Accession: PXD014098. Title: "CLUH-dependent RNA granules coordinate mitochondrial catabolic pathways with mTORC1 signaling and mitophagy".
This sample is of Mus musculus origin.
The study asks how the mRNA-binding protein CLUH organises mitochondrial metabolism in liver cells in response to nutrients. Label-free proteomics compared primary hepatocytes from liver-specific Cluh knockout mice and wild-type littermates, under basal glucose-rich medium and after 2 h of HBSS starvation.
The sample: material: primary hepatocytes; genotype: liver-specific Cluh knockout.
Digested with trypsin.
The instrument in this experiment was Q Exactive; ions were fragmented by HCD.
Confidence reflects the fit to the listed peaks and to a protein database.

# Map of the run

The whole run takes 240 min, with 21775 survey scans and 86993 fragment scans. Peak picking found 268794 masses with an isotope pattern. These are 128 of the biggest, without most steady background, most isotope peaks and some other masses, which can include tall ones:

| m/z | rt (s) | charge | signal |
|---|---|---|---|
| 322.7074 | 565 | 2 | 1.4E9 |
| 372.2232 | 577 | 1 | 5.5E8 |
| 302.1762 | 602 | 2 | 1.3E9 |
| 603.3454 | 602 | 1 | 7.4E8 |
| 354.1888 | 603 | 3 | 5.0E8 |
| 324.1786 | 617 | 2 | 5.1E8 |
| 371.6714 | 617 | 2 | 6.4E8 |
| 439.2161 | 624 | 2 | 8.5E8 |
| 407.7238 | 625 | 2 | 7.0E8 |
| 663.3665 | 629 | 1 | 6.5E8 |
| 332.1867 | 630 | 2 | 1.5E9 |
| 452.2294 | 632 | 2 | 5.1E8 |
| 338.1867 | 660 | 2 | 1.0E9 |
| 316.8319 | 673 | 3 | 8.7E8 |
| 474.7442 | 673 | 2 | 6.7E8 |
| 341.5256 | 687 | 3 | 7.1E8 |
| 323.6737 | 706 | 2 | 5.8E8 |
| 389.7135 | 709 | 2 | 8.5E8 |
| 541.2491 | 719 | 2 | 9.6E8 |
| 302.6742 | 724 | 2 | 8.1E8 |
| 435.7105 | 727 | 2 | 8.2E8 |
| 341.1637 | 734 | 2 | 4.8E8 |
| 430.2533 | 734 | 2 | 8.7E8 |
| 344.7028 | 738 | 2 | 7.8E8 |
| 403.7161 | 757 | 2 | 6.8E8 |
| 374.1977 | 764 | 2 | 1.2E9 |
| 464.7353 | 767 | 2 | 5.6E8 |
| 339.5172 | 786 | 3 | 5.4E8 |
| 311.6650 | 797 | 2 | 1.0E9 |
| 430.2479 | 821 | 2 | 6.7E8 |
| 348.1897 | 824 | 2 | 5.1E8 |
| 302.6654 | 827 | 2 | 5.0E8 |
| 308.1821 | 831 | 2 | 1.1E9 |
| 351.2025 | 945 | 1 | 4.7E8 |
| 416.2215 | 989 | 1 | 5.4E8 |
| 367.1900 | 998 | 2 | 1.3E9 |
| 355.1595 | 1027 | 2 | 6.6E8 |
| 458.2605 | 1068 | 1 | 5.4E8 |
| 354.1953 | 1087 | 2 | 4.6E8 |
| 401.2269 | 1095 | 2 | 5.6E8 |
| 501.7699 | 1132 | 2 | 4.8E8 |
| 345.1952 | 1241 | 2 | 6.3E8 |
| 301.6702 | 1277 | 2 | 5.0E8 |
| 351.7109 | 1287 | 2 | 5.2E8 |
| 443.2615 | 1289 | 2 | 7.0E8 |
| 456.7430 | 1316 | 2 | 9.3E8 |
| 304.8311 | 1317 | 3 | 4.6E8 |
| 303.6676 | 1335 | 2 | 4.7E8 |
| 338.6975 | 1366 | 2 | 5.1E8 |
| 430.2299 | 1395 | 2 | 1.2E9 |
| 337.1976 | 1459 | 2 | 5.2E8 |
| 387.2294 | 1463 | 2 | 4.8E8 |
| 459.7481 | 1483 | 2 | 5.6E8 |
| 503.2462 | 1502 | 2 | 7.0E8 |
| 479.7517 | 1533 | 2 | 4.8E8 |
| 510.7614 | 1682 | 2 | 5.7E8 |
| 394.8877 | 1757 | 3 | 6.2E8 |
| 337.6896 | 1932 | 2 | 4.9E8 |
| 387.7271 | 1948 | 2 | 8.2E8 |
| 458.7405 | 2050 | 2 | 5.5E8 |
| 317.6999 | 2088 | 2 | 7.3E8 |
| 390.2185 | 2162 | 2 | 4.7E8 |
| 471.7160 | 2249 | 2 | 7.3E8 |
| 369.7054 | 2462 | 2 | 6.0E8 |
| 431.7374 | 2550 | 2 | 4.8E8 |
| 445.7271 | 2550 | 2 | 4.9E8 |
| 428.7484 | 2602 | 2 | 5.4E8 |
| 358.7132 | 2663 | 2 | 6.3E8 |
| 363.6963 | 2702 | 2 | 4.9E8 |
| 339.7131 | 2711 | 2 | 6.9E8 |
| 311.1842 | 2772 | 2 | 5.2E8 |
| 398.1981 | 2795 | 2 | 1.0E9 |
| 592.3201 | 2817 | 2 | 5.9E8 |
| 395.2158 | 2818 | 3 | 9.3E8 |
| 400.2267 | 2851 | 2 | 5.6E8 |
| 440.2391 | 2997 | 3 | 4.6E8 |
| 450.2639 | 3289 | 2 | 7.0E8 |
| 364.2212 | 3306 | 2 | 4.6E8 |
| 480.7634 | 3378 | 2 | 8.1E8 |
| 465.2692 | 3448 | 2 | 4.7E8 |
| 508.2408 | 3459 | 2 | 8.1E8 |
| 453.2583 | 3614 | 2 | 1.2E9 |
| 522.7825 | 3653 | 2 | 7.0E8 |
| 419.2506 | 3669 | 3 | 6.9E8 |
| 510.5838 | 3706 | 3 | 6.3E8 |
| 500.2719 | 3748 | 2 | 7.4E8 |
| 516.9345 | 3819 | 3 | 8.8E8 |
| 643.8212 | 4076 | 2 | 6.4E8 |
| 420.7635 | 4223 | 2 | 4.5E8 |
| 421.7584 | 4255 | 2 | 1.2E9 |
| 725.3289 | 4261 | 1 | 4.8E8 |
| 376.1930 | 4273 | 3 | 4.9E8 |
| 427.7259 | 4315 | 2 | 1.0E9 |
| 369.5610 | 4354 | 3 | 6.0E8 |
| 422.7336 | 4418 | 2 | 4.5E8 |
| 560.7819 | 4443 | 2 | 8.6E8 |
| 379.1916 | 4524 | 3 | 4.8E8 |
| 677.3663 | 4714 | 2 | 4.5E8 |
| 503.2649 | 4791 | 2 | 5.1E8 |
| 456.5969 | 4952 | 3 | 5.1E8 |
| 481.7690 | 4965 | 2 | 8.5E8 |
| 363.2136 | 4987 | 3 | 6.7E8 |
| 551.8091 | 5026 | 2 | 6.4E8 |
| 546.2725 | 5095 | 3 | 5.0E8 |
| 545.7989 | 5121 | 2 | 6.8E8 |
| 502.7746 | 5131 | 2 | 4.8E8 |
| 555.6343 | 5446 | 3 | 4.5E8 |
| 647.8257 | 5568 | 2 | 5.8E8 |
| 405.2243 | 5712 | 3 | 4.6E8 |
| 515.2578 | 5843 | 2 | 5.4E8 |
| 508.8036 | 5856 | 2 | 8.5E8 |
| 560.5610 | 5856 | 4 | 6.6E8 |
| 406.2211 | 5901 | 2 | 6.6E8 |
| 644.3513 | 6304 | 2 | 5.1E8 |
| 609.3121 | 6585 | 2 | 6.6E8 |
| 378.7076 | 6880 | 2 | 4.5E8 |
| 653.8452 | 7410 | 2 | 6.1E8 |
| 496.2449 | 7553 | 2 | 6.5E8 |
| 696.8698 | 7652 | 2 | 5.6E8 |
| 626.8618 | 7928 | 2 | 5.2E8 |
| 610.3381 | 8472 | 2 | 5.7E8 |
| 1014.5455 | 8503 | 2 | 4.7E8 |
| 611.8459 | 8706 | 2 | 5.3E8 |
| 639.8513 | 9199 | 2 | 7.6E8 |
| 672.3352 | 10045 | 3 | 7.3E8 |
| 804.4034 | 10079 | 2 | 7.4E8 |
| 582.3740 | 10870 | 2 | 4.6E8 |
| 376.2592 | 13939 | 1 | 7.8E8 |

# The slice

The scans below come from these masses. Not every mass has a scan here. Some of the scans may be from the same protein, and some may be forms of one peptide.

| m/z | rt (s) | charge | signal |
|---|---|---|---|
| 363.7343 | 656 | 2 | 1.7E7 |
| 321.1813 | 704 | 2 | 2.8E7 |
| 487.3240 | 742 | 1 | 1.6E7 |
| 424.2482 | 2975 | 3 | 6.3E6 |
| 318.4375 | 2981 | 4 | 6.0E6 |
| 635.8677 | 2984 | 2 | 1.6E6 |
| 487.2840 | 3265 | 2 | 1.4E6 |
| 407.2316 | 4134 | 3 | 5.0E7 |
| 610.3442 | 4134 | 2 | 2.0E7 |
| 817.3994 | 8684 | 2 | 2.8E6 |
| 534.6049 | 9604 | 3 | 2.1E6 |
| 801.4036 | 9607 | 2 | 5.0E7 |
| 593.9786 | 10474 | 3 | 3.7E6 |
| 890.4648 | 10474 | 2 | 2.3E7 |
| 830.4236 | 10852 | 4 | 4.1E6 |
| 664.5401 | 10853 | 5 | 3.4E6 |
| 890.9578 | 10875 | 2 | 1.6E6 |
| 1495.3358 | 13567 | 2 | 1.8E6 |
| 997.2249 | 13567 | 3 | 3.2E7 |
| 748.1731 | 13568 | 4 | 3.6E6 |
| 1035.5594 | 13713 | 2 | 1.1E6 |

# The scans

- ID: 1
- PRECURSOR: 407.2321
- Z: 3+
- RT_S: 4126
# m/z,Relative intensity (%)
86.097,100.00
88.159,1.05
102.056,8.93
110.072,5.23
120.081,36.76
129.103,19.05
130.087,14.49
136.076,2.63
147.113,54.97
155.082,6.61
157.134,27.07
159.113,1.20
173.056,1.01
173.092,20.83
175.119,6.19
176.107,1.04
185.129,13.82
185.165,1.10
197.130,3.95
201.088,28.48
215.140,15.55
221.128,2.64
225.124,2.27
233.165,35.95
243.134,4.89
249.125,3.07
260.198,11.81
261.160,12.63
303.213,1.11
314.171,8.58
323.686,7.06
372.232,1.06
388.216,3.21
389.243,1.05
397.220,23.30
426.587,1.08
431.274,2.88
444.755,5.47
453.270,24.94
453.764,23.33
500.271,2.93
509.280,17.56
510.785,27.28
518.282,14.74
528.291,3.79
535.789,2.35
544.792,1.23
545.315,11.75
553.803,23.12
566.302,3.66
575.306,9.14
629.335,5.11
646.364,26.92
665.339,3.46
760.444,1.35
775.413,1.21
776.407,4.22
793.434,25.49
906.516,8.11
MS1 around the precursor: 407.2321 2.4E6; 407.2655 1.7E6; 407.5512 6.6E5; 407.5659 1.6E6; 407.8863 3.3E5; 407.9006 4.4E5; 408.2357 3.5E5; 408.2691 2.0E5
Peptide: LAELFTNQRK
Assignment confidence: very high, 99%
From: Liver carboxylesterase 1 (Ces1, Q8VCC2)
Fragment ions:
- y1+, 147.113
- y2+, 303.213
- y3+, 431.274
- y4+, 545.315
- y5+, 646.364
- y5++, 323.686
- y6+, 793.434
- y6++, 397.220
- y7+, 906.516
- y7++, 453.764
- y8++, 518.282
- y9++, 553.803
- b2+, 185.129
- b3+, 314.171
- y1-H2O+, 129.103
- y1-NH3+, 130.087
- y4-NH3+, 528.291
- y5-NH3+, 629.335
- y6-NH3+, 776.407
- y6-H2O++, 388.216
- y7-H2O++, 444.755
- y8-H2O++, 509.280
- y9-H2O++, 544.792
- a2+, 157.134
- int. AE-CO, 173.092
- int. AE, 201.088
- int. EL-CO, 215.140
- int. FT-CO, 221.128
- int. EL-H2O, 225.124
- int. LF-CO, 233.165
- int. EL, 243.134
- int. FT, 249.125
- int. LF, 261.160
- imm(L/I), 86.097
- imm(E), 102.056
- imm(F), 120.081

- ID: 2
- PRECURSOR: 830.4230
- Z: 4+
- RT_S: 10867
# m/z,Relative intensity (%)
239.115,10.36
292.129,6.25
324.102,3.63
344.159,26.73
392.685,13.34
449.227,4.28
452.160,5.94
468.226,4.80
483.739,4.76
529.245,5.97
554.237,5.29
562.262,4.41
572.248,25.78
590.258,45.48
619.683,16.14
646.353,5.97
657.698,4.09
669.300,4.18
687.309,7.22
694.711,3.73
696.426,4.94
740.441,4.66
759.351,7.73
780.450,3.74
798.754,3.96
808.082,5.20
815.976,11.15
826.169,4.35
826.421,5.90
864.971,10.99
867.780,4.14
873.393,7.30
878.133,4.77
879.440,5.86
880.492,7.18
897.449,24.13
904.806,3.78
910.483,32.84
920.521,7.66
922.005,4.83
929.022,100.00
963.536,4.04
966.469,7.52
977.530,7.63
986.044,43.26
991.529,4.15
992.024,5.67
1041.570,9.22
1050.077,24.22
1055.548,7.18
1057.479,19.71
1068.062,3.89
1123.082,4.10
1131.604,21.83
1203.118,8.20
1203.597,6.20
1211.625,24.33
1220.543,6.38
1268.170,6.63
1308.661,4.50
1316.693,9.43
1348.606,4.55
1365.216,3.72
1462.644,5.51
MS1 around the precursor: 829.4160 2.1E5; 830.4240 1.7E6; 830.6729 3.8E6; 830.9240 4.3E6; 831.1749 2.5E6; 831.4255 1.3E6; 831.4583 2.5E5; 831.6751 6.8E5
Peptide: HTTSYPPLC[Carbamidomethyl]YQNPEAALRLAELFTNQRK
Assignment confidence: high, 90%
From: Liver carboxylesterase 1 (Ces1, Q8VCC2)
Fragment ions:
- y13++, 780.450
- y14++, 815.976
- y15++, 880.492
- y16++, 929.022
- y16+++, 619.683
- y17++, 986.044
- y17+++, 657.698
- y18++, 1050.077
- y19++, 1131.604
- y20++, 1211.625
- y20+++, 808.082
- y21++, 1268.170
- y22++, 1316.693
- y22+++, 878.133
- y23++, 1365.216
- y23+++, 910.483
- b2+, 239.115
- b5+, 590.258
- b6+, 687.309
- b6++, 344.159
- b7++, 392.685
- b8+, 897.449
- b8++, 449.227
- b9+, 1057.479
- b9++, 529.245
- b10+, 1220.543
- b11+, 1348.606
- b12+, 1462.644
- y17-NH3++, 977.530
- y18-NH3++, 1041.570
- y19-NH3++, 1123.082
- y20-NH3++, 1203.118
- b5-H2O+, 572.248
- b6-H2O+, 669.300
- b8-H2O+, 879.440
- a5+, 562.262
- parent-NH3++++, 826.169
- int. YQ, 292.129
- int. C[Carbamidomethyl]Y, 324.102
- int. C[Carbamidomethyl]YQ, 452.160
- int. PPLC[Carbamidomethyl], 468.226
- int. PPLC[Carbamidomethyl]YQ, 759.351
- parent-NH3++++ isotope, 826.421

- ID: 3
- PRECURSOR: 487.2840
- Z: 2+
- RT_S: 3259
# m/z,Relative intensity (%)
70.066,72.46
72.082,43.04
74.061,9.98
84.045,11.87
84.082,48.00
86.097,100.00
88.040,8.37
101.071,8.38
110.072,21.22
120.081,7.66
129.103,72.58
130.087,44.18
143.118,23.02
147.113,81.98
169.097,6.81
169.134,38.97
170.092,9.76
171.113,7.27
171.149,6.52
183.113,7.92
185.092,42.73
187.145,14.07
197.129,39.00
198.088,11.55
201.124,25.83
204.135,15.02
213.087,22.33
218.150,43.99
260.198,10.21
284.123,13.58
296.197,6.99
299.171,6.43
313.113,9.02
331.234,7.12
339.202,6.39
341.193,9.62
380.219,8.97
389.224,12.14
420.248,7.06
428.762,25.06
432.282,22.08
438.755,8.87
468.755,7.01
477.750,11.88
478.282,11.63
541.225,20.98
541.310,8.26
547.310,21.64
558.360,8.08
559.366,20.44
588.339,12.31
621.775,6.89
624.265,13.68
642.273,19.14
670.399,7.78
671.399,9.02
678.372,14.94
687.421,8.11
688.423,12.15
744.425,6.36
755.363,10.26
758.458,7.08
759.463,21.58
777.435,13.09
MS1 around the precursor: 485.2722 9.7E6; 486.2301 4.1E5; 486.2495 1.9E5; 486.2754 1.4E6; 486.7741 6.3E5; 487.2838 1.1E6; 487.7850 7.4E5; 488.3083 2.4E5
Peptide: PVVHTVHGK
Assignment confidence: very high, 99%
From: Liver carboxylesterase 1 (Ces1, Q8VCC2)
Fragment ions:
- y1+, 147.113
- y2+, 204.135
- y3+, 341.193
- y5+, 541.310
- y6+, 678.372
- y7+, 777.435
- y7++, 389.224
- y8++, 438.755
- b2+, 197.129
- b3+, 296.197
- y1-H2O+, 129.103
- y1-NH3+, 130.087
- y7-H2O++, 380.219
- a2+, 169.134
- parent-H2O++, 478.282
- imm(P), 70.066
- imm(V), 72.082
- imm(T), 74.061
- imm(K-NH3), 84.082
- imm(H), 110.072

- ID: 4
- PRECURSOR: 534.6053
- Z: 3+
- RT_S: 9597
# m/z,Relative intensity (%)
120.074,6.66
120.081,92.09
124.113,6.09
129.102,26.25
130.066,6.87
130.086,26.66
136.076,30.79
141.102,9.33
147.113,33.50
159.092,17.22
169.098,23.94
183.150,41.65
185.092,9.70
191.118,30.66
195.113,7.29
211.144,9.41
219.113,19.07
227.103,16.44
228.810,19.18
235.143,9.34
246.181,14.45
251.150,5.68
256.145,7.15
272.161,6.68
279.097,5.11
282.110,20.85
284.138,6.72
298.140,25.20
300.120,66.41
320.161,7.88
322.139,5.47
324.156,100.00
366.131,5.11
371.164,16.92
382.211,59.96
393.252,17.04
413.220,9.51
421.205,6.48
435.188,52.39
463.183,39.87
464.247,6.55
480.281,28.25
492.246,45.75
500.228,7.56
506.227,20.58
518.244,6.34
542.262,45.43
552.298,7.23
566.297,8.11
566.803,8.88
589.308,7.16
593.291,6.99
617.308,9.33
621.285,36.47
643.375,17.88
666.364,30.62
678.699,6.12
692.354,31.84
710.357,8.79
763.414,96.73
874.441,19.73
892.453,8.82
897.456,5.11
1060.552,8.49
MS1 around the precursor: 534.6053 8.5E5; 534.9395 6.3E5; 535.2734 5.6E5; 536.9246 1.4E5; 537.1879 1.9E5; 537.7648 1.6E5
Peptide: FAPPEPAEPWSFVK
Assignment confidence: very high, 99%
From: Liver carboxylesterase 1 (Ces1, Q8VCC2)
Fragment ions:
- y1+, 147.113
- y2+, 246.181
- y3+, 393.252
- y4+, 480.281
- y5+, 666.364
- y6+, 763.414
- y6++, 382.211
- y7+, 892.453
- y9+, 1060.552
- y12++, 692.354
- b2+, 219.113
- b4+, 413.220
- b5+, 542.262
- b7+, 710.357
- y1-H2O+, 129.102
- y1-NH3+, 130.086
- y7-H2O+, 874.441
- a2+, 191.118
- int. AP-CO, 141.102
- int. AP, 169.098
- int. PP, 195.113
- int. PE, 227.103
- int. PW-CO, 256.145
- int. PW, 284.138
- int. EPA, 298.140
- int. PPE, 324.156
- int. PPEPA, 492.246
- int. PWSF, 518.244
- int. PWSFV, 617.308
- int. PPEPAE, 621.285
- imm(F), 120.081
- imm(W), 159.092

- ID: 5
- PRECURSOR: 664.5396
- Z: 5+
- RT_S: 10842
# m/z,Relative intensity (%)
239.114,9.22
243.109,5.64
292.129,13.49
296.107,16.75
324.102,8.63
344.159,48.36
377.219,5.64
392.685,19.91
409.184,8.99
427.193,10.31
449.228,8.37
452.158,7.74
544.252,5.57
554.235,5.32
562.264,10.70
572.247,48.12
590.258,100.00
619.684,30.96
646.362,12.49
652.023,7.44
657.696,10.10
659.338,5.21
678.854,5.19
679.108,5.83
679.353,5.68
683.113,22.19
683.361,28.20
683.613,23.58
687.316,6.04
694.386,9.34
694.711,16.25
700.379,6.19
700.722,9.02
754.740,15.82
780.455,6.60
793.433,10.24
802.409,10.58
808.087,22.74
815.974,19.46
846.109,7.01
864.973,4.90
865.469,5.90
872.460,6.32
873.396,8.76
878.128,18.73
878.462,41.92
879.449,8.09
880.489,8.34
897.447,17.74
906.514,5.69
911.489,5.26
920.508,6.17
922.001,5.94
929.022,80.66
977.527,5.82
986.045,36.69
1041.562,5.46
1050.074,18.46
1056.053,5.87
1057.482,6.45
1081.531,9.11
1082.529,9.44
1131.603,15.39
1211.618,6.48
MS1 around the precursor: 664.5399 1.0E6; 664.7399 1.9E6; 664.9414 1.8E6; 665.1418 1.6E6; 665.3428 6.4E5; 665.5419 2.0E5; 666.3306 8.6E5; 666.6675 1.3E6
The same neutral mass as scan 2, at another charge and at about the same time. Shared peaks include that scan's y16+++, y17++, y17+++, y18++, y19++, y20++, y20+++ and y22+++.
Peptide: HTTSYPPLC[Carbamidomethyl]YQNPEAALRLAELFTNQRK
Assignment confidence: very high, 99%
From: Liver carboxylesterase 1 (Ces1, Q8VCC2)
Fragment ions:
- y5+, 646.362
- y6+, 793.433
- y7+, 906.514
- y13++, 780.455
- y14++, 815.974
- y15++, 880.489
- y16++, 929.022
- y16+++, 619.684
- y17++, 986.045
- y17+++, 657.696
- y18++, 1050.074
- y18+++, 700.379
- y19++, 1131.603
- y19+++, 754.740
- y20++, 1211.618
- y20+++, 808.087
- y22+++, 878.128
- b2+, 239.114
- b4+, 427.193
- b5+, 590.258
- b6+, 687.316
- b6++, 344.159
- b7++, 392.685
- b8+, 897.447
- b8++, 449.228
- b9+, 1057.482
- y16-NH3++, 920.508
- y17-NH3++, 977.527
- y18-NH3++, 1041.562
- b4-H2O+, 409.184
- b5-H2O+, 572.247
- a5+, 562.264
- int. QN, 243.109
- int. YQ, 292.129
- int. C[Carbamidomethyl]Y-CO, 296.107
- int. C[Carbamidomethyl]Y, 324.102
- int. C[Carbamidomethyl]YQ, 452.158
- y22+++ isotope, 878.462

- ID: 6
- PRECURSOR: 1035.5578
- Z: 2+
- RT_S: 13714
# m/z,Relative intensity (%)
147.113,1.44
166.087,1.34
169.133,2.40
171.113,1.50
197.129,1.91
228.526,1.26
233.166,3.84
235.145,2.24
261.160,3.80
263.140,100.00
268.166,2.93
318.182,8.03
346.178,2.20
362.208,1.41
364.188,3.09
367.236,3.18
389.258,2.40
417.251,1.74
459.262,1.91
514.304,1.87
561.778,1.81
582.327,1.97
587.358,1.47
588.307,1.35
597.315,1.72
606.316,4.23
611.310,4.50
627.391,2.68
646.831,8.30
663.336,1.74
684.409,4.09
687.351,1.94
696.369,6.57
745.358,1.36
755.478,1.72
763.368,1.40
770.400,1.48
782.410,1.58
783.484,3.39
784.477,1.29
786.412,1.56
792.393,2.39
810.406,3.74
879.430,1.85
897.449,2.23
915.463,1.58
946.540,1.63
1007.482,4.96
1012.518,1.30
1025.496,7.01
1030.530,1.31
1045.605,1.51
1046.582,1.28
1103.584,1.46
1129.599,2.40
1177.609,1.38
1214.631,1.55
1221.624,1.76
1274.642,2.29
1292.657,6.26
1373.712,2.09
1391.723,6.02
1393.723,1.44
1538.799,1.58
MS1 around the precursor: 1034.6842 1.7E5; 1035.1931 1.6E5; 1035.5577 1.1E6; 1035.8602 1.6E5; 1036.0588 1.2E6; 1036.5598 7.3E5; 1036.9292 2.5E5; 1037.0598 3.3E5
Peptide: YVTLEGFSQPVAVFLGVPF
Assignment confidence: high, 90%
From: Liver carboxylesterase 1 (Ces1, Q8VCC2)
Fragment ions:
- y1+, 166.087
- y3+, 362.208
- y10+, 1045.605
- b2+, 263.140
- b3+, 364.188
- b5+, 606.316
- b6+, 663.336
- b7+, 810.406
- b9+, 1025.496
- b11+, 1221.624
- b12+, 1292.657
- b13+, 1391.723
- b14+, 1538.799
- b3-H2O+, 346.178
- b4-H2O+, 459.262
- b5-H2O+, 588.307
- b7-H2O+, 792.393
- b8-H2O+, 879.430
- b9-H2O+, 1007.482
- b12-H2O+, 1274.642
- b13-H2O+, 1373.712
- a2+, 235.145
- a7+, 782.410
- int. PV-CO, 169.133
- int. VA, 171.113
- int. PV, 197.129
- int. FL-CO, 233.166
- int. FL, 261.160
- int. PVA, 268.166
- int. AVF, 318.182
- int. PVAV, 367.236
- int. VAVF, 417.251
- int. PVAVF, 514.304
- int. PVAVFL, 627.391

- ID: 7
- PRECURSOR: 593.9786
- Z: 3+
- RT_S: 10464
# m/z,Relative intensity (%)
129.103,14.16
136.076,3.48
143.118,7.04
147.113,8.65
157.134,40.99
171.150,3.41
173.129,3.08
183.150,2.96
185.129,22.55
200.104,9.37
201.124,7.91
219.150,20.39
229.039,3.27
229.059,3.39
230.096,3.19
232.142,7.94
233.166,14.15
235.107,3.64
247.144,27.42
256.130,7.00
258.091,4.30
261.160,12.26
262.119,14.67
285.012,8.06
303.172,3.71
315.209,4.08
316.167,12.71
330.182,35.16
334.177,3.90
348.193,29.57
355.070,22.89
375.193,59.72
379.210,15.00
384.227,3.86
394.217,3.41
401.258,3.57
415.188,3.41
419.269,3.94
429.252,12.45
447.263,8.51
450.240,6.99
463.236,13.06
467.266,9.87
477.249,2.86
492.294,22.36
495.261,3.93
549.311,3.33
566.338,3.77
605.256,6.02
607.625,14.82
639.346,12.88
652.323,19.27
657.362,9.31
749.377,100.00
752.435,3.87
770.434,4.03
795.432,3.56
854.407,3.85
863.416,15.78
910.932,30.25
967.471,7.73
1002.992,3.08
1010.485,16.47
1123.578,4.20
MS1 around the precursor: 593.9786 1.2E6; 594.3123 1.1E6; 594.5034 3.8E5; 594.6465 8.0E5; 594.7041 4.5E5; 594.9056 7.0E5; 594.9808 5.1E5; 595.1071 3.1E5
Peptide: AIAQSSVIFNPC[Carbamidomethyl]LFGR
Assignment confidence: very high, 99%
From: Liver carboxylesterase 1 (Ces1, Q8VCC2)
Fragment ions:
- y2+, 232.142
- y3+, 379.210
- y4+, 492.294
- y5+, 652.323
- y6+, 749.377
- y6++, 375.193
- y7+, 863.416
- y8+, 1010.485
- y9+, 1123.578
- b2+, 185.129
- b4+, 384.227
- b7+, 657.362
- b8+, 770.434
- b7-H2O+, 639.346
- b8-H2O+, 752.435
- a2+, 157.134
- int. AQ, 200.104
- int. PC[Carbamidomethyl]-CO, 230.096
- int. IF-CO, 233.166
- int. PC[Carbamidomethyl], 258.091
- int. IF, 261.160
- int. FN, 262.119
- int. SVIF, 447.263

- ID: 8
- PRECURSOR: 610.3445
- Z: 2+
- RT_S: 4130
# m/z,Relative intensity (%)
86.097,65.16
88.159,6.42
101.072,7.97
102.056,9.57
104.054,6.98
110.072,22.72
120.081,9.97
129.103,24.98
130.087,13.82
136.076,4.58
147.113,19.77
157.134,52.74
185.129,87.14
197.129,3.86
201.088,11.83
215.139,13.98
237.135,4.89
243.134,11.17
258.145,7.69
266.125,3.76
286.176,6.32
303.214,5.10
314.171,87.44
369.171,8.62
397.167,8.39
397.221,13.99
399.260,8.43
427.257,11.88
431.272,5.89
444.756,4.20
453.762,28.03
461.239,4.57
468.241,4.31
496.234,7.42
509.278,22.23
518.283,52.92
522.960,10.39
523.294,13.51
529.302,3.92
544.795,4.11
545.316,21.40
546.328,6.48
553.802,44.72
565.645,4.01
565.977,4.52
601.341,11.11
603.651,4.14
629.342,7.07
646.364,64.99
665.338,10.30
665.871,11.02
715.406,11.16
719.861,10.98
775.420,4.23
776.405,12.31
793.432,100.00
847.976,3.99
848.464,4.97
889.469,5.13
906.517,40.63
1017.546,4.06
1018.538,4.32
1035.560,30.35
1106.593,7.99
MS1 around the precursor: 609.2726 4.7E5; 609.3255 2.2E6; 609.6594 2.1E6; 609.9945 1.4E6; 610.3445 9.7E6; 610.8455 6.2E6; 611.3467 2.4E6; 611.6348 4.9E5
Same neutral mass as scan 1, at another charge and at about the same time. The peaks in common include that scan's y4+, y5+, y6+, y6++, y7+, y7++, y8++ and y9++.
Peptide: LAELFTNQRK
Assignment confidence: very high, 99%
From: Liver carboxylesterase 1 (Ces1, Q8VCC2)
Fragment ions:
- y1+, 147.113
- y2+, 303.214
- y3+, 431.272
- y4+, 545.316
- y5+, 646.364
- y6+, 793.432
- y6++, 397.221
- y7+, 906.517
- y7++, 453.762
- y8+, 1035.560
- y8++, 518.283
- y9+, 1106.593
- y9++, 553.802
- b2+, 185.129
- b3+, 314.171
- b4+, 427.257
- y1-H2O+, 129.103
- y1-NH3+, 130.087
- y5-NH3+, 629.342
- y6-H2O+, 775.420
- y6-NH3+, 776.405
- y7-H2O++, 444.756
- y8-H2O+, 1017.546
- y8-NH3+, 1018.538
- y8-H2O++, 509.278
- y9-H2O++, 544.795
- a2+, 157.134
- a3+, 286.176
- a4+, 399.260
- parent-H2O++, 601.341
- int. AE, 201.088
- int. EL-CO, 215.139
- int. EL, 243.134
- int. AELF, 461.239
- imm(L/I), 86.097
- imm(Q), 101.072
- imm(E), 102.056
- imm(F), 120.081

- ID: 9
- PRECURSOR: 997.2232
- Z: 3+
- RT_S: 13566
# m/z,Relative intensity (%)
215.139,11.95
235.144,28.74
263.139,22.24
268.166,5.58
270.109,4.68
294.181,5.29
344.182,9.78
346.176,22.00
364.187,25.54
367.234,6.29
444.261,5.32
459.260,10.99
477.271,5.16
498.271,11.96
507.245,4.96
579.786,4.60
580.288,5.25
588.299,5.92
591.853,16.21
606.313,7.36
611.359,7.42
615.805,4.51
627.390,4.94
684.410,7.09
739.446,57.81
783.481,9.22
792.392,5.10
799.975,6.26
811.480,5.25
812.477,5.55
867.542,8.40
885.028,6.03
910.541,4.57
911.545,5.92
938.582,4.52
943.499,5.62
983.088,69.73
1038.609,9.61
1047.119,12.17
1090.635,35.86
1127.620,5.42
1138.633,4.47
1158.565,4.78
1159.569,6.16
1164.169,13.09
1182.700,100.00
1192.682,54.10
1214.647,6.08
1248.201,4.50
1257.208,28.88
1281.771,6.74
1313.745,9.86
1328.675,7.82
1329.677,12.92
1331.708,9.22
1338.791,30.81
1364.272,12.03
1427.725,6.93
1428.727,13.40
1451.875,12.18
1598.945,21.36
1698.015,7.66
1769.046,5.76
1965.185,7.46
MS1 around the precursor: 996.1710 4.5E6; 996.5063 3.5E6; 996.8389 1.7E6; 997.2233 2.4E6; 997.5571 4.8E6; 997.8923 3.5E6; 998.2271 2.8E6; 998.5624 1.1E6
Compared with scan 6, the neutral mass is about 919.55 Da heavier. Recurring here: that scan's b2+, b3+ and b5+. Shifted by that mass: scan 6's y3+ to 1281.771 (y12+ here), y10+ to 1965.185 (y19+ here).
Peptide: YVTLEGFSQPVAVFLGVPFAKPPLGSLR
Assignment confidence: very high, 99%
From: Liver carboxylesterase 1 (Ces1, Q8VCC2)
Fragment ions:
- y7+, 739.446
- y8+, 867.542
- y9+, 938.582
- y11+, 1182.700
- y11++, 591.853
- y12+, 1281.771
- y13+, 1338.791
- y14+, 1451.875
- y15+, 1598.945
- y15++, 799.975
- y16+, 1698.015
- y17+, 1769.046
- y17++, 885.028
- y19+, 1965.185
- y19++, 983.088
- y20++, 1047.119
- y21++, 1090.635
- y22++, 1164.169
- y23++, 1192.682
- y24++, 1257.208
- y25++, 1313.745
- y26++, 1364.272
- b2+, 263.139
- b3+, 364.187
- b4+, 477.271
- b5+, 606.313
- y20-NH3++, 1038.609
- y24-H2O++, 1248.201
- b3-H2O+, 346.176
- b4-H2O+, 459.260
- b5-H2O+, 588.299
- b7-H2O+, 792.392
- b23-NH3++, 1214.647
- a2+, 235.144
- int. TL, 215.139
- int. PVA, 268.166
- int. TLE, 344.182
- int. PVAV, 367.234
- int. PFAK, 444.261
- int. PVAVFL, 627.390

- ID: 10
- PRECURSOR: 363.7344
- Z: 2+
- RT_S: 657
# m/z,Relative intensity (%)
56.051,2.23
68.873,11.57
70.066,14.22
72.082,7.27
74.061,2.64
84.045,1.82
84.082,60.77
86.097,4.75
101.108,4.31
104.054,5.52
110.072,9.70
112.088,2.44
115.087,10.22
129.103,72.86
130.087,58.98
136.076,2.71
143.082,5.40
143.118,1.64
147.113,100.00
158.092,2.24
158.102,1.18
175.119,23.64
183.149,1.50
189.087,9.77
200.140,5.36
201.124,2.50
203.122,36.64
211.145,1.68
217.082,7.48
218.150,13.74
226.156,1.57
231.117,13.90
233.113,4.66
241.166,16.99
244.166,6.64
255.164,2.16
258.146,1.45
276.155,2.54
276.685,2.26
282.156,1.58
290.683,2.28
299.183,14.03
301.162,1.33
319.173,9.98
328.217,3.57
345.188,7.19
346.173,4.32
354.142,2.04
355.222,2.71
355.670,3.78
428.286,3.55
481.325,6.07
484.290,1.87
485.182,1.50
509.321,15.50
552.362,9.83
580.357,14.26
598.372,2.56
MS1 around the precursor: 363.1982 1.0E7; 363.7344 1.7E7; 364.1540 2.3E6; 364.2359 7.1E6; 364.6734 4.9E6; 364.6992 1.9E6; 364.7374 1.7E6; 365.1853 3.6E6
Peptide: AARPLAK
Assignment confidence: high, 95%
From: Liver carboxylesterase 1 (Ces1, Q8VCC2)
Fragment ions:
- y1+, 147.113
- y2+, 218.150
- y4+, 428.286
- y6++, 328.217
- b2+, 143.082
- b3+, 299.183
- b5+, 509.321
- b5++, 255.164
- b6+, 580.357
- b6++, 290.683
- y1-H2O+, 129.103
- y1-NH3+, 130.087
- y2-H2O+, 200.140
- y2-NH3+, 201.124
- b3-NH3+, 282.156
- a2+, 115.087
- a5+, 481.325
- a6+, 552.362
- parent-NH3++, 355.222
- int. PL-CO, 183.149
- int. PL, 211.145
- imm(P), 70.066
- imm(K-NH3), 84.082
- imm(L/I), 86.097
- imm(K), 101.108
- imm(R-NH3), 112.088

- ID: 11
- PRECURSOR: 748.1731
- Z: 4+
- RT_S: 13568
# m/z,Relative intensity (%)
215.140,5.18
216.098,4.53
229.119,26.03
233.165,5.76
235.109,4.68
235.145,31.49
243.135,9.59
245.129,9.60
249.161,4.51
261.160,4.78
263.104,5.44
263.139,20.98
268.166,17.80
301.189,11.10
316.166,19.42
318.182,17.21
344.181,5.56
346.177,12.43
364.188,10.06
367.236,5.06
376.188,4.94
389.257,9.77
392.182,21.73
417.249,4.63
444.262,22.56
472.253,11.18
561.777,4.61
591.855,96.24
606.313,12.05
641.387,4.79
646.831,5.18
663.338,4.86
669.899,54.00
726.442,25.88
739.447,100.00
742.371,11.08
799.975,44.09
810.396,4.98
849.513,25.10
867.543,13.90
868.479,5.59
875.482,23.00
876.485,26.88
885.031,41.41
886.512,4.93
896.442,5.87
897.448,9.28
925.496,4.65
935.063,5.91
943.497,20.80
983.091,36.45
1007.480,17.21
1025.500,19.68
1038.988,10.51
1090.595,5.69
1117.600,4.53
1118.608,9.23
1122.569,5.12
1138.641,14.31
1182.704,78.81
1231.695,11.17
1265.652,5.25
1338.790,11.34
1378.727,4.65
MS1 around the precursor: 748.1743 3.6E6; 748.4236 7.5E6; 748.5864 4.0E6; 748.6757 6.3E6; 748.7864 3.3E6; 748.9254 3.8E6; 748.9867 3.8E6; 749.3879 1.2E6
Same neutral mass as scan 9, in a different charge state and at about the same time. Shared peaks include that scan's y7+, y8+, y11+, y11++, y13+, y15++, y17++ and y19++.
Peptide: YVTLEGFSQPVAVFLGVPFAKPPLGSLR
Assignment confidence: very high, 99%
From: Liver carboxylesterase 1 (Ces1, Q8VCC2)
Fragment ions:
- y7+, 739.447
- y8+, 867.543
- y11+, 1182.704
- y11++, 591.855
- y12++, 641.387
- y13+, 1338.790
- y13++, 669.899
- y14++, 726.442
- y15++, 799.975
- y16++, 849.513
- y17++, 885.031
- y19++, 983.091
- b2+, 263.139
- b3+, 364.188
- b5+, 606.313
- b6+, 663.338
- b7+, 810.396
- b8+, 897.448
- b9+, 1025.500
- b2-H2O+, 245.129
- b3-H2O+, 346.177
- b9-H2O+, 1007.480
- b21-NH3++, 1117.600
- a2+, 235.145
- int. TL, 215.140
- int. SQ, 216.098
- int. FL-CO, 233.165
- int. FS, 235.109
- int. LE, 243.135
- int. FL, 261.160
- int. PVA, 268.166
- int. PFA, 316.166
- int. AVF, 318.182
- int. TLE, 344.181
- int. PVAV, 367.236
- int. VAVF, 417.249
- int. PFAK, 444.262

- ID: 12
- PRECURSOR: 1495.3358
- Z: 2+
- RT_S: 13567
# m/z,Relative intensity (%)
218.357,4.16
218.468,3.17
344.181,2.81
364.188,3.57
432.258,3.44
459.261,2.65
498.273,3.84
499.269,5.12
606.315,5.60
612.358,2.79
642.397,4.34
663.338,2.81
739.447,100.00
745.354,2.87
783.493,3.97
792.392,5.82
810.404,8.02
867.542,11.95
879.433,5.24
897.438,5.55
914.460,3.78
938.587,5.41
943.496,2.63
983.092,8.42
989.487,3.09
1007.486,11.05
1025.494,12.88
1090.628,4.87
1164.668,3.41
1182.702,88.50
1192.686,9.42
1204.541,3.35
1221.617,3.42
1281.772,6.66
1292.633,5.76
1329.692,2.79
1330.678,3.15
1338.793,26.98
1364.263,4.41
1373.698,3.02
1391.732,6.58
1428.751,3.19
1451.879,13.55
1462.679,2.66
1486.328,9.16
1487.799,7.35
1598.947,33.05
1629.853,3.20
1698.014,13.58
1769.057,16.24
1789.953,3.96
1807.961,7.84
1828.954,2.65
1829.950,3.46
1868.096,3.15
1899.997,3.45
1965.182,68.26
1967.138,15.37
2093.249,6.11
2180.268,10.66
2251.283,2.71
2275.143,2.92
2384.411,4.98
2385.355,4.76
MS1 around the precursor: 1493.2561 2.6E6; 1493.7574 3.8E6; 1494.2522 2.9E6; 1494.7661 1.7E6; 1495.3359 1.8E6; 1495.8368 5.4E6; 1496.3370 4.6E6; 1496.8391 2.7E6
The same neutral mass as scan 11, at another charge and at about the same time. Recurring here: that scan's b7+, b8+, b9+, y7+, y8+, y11+, y13+ and y19++.
Peptide: YVTLEGFSQPVAVFLGVPFAKPPLGSLR
Assignment confidence: very high, 99%
From: Liver carboxylesterase 1 (Ces1, Q8VCC2)
Fragment ions:
- y4+, 432.258
- y6+, 642.397
- y7+, 739.447
- y8+, 867.542
- y9+, 938.587
- y11+, 1182.702
- y12+, 1281.772
- y13+, 1338.793
- y14+, 1451.879
- y15+, 1598.947
- y16+, 1698.014
- y17+, 1769.057
- y19+, 1965.182
- y19++, 983.092
- y20+, 2093.249
- y21+, 2180.268
- y21++, 1090.628
- y23++, 1192.686
- y26++, 1364.263
- b3+, 364.188
- b5+, 606.315
- b6+, 663.338
- b7+, 810.404
- b8+, 897.438
- b9+, 1025.494
- b11+, 1221.617
- b13+, 1391.732
- b17+, 1807.961
- b4-H2O+, 459.261
- b7-H2O+, 792.392
- b8-H2O+, 879.433
- b9-H2O+, 1007.486
- b13-H2O+, 1373.698
- b17-H2O+, 1789.953
- parent-H2O++, 1486.328
- int. TLE, 344.181

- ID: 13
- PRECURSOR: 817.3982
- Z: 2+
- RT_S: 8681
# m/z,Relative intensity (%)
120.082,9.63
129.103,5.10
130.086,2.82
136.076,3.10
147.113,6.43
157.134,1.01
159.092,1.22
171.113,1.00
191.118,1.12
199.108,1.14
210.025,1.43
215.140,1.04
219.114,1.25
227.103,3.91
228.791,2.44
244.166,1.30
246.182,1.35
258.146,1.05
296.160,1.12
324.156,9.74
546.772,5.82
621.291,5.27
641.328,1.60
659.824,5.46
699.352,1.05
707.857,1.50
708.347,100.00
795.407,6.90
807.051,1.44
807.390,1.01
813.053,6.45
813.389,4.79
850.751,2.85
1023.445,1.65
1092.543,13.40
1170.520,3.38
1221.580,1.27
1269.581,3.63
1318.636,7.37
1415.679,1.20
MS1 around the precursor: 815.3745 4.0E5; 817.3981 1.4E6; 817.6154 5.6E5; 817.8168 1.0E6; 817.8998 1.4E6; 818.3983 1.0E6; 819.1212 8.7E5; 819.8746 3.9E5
Compared with scan 4, the neutral mass is about 31.99 Da heavier. The peaks in common include that scan's b2+, y1+ and y2+. Shifted by that mass, divided by the ion's charge: that scan's y6+ to 795.407, y9+ to 1092.543, y12++ to 708.347.
Peptide: FAPPEPAEPW[Dioxidation]SFVK
Assignment confidence: high, 85%
From: Liver carboxylesterase 1 (Ces1, Q8VCC2)
Fragment ions:
- y1+, 147.113
- y2+, 246.182
- y6+, 795.407
- y9+, 1092.543
- y9++, 546.772
- y10+, 1221.580
- y11+, 1318.636
- y11++, 659.824
- y12+, 1415.679
- y12++, 708.347
- b2+, 219.114
- y1-H2O+, 129.103
- y1-NH3+, 130.086
- a2+, 191.118
- int. PE-CO, 199.108
- int. PE, 227.103
- int. PPE, 324.156
- int. PPEPAE, 621.291
- imm(F), 120.082
- imm(W), 159.092

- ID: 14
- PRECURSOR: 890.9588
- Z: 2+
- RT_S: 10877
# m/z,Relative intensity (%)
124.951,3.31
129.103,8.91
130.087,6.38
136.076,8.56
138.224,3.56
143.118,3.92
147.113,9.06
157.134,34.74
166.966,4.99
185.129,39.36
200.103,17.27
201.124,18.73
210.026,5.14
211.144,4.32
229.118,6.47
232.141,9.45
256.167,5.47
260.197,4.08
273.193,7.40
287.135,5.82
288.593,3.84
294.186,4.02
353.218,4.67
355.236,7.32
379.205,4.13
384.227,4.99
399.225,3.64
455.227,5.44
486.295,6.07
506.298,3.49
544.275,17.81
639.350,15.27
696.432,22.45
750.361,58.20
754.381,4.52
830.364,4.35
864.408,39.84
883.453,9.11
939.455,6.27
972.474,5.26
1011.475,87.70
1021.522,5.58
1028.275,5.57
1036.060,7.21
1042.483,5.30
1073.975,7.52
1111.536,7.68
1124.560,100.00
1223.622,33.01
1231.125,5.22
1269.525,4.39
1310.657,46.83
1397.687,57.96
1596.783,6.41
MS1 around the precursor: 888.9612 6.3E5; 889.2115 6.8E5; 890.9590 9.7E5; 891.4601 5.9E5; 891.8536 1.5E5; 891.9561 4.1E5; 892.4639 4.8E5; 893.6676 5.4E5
Peptide: no reliable match

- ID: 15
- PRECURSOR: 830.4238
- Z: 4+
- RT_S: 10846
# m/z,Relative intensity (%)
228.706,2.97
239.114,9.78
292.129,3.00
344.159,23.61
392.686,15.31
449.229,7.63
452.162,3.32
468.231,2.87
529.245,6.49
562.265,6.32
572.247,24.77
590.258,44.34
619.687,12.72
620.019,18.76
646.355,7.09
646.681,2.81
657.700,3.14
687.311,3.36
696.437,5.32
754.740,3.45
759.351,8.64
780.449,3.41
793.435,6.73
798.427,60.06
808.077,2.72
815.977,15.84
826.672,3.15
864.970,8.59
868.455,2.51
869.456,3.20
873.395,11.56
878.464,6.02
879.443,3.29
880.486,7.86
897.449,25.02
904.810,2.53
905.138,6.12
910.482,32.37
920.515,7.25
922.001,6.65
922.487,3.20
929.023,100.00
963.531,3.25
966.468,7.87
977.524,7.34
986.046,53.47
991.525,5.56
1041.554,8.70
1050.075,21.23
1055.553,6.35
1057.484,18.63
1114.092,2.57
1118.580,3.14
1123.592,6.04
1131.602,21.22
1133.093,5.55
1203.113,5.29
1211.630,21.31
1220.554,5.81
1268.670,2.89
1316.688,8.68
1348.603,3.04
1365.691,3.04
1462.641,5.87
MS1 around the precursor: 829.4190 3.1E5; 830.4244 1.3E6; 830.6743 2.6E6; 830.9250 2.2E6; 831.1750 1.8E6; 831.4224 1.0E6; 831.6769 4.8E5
Same precursor as scan 2 and at about the same time. Shared peaks include that scan's y17++, y17+++, y18++, y19++, y20++, y20+++, y22++ and y23+++.
Peptide: HTTSYPPLC[Carbamidomethyl]YQNPEAALRLAELFTNQRK
Assignment confidence: very high, 99%
From: Liver carboxylesterase 1 (Ces1, Q8VCC2)
Fragment ions:
- y6+, 793.435
- y13++, 780.449
- y14++, 815.977
- y16++, 929.023
- y16+++, 619.687
- y17++, 986.046
- y17+++, 657.700
- y18++, 1050.075
- y19++, 1131.602
- y19+++, 754.740
- y20++, 1211.630
- y20+++, 808.077
- y22++, 1316.688
- y23+++, 910.482
- b2+, 239.114
- b5+, 590.258
- b6+, 687.311
- b6++, 344.159
- b7++, 392.686
- b8+, 897.449
- b8++, 449.229
- b9+, 1057.484
- b9++, 529.245
- b10+, 1220.554
- b11+, 1348.603
- b12+, 1462.641
- y16-NH3++, 920.515
- y17-NH3++, 977.524
- y18-NH3++, 1041.554
- y20-NH3++, 1203.113
- b5-H2O+, 572.247
- b8-H2O+, 879.443
- a5+, 562.265
- a8+, 869.456
- int. YQ, 292.129
- int. C[Carbamidomethyl]YQ, 452.162
- int. PPLC[Carbamidomethyl], 468.231
- int. PPLC[Carbamidomethyl]YQ, 759.351
- y16+++ isotope, 620.019

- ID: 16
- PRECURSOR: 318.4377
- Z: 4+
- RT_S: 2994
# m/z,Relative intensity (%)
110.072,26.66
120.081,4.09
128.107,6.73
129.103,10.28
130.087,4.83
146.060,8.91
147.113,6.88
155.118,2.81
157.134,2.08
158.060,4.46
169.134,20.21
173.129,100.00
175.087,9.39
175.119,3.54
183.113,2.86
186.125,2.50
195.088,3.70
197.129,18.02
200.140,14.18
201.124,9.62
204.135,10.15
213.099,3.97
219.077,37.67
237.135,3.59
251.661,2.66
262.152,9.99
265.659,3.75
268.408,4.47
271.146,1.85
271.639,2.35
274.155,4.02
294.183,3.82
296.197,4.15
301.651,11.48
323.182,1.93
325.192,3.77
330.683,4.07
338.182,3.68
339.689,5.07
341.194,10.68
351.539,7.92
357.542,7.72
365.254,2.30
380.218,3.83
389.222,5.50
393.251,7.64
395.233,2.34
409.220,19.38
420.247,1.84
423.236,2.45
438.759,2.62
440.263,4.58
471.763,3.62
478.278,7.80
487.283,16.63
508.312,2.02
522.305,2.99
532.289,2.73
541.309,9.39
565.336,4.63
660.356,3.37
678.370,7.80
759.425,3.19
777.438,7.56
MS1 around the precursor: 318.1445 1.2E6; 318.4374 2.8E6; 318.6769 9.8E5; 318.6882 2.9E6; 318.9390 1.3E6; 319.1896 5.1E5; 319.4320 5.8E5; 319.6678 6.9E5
Against scan 3, this peptide measures about 297.17 Da heavier. The peaks in common include scan 3's y1+, y2+, y3+, y5+, y6+, y7+, y7++ and y8++.
Peptide: SLPPVVHTVHGK
Assignment confidence: very high, 99%
From: Liver carboxylesterase 1 (Ces1, Q8VCC2)
Fragment ions:
- y1+, 147.113
- y2+, 204.135
- y3+, 341.194
- y4+, 440.263
- y5+, 541.309
- y6+, 678.370
- y6++, 339.689
- y7+, 777.438
- y7++, 389.222
- y8++, 438.759
- y9++, 487.283
- y9+++, 325.192
- y10+++, 357.542
- y10++++, 268.408
- b2+, 201.124
- b4+, 395.233
- y1-H2O+, 129.103
- y1-NH3+, 130.087
- y2-H2O+, 186.125
- y3-H2O+, 323.182
- y4-NH3+, 423.236
- y5-H2O++, 262.152
- y6-H2O+, 660.356
- y6-H2O++, 330.683
- y7-H2O+, 759.425
- y7-H2O++, 380.218
- y9-H2O++, 478.278
- b2-H2O+, 183.113
- a2+, 173.129
- int. PV-CO, 169.134
- int. HG, 195.088
- int. PV, 197.129
- int. VH, 237.135
- int. PPV, 294.183
- int. PVV, 296.197
- int. VHT, 338.182
- int. PPVV, 393.251
- imm(H), 110.072

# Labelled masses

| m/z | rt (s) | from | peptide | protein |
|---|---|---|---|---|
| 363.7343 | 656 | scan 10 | AARPLAK | Ces1 |
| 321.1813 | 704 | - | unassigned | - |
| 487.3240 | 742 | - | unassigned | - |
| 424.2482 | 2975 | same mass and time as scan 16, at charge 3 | SLPPVVHTVHGK | Ces1 |
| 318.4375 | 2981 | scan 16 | SLPPVVHTVHGK | Ces1 |
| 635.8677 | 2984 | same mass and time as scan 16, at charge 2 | SLPPVVHTVHGK | Ces1 |
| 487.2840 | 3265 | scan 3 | PVVHTVHGK | Ces1 |
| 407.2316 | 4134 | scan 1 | LAELFTNQRK | Ces1 |
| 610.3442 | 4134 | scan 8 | LAELFTNQRK | Ces1 |
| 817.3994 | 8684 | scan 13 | FAPPEPAEPW[Dioxidation]SFVK | Ces1 |
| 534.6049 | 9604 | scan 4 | FAPPEPAEPWSFVK | Ces1 |
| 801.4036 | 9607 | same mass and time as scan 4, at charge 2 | FAPPEPAEPWSFVK | Ces1 |
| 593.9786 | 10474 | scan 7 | AIAQSSVIFNPC[Carbamidomethyl]LFGR | Ces1 |
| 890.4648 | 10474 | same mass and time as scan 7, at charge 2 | AIAQSSVIFNPC[Carbamidomethyl]LFGR | Ces1 |
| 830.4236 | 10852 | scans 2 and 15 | HTTSYPPLC[Carbamidomethyl]YQNPEAALRLAELFTNQRK | Ces1 |
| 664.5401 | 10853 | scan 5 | HTTSYPPLC[Carbamidomethyl]YQNPEAALRLAELFTNQRK | Ces1 |
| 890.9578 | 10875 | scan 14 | unassigned | - |
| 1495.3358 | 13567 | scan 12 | YVTLEGFSQPVAVFLGVPFAKPPLGSLR | Ces1 |
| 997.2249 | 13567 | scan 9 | YVTLEGFSQPVAVFLGVPFAKPPLGSLR | Ces1 |
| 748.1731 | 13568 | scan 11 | YVTLEGFSQPVAVFLGVPFAKPPLGSLR | Ces1 |
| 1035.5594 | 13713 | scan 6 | YVTLEGFSQPVAVFLGVPF | Ces1 |

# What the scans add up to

- Scans 1, 2, 3, 4, 5, 6, 7, 8, 9, 10, 11, 12, 13, 15 and 16: 9 peptides of Liver carboxylesterase 1 (Ces1, Q8VCC2). These scans cover residues 21-32, 37-106 and 243-265 of its 565 residues.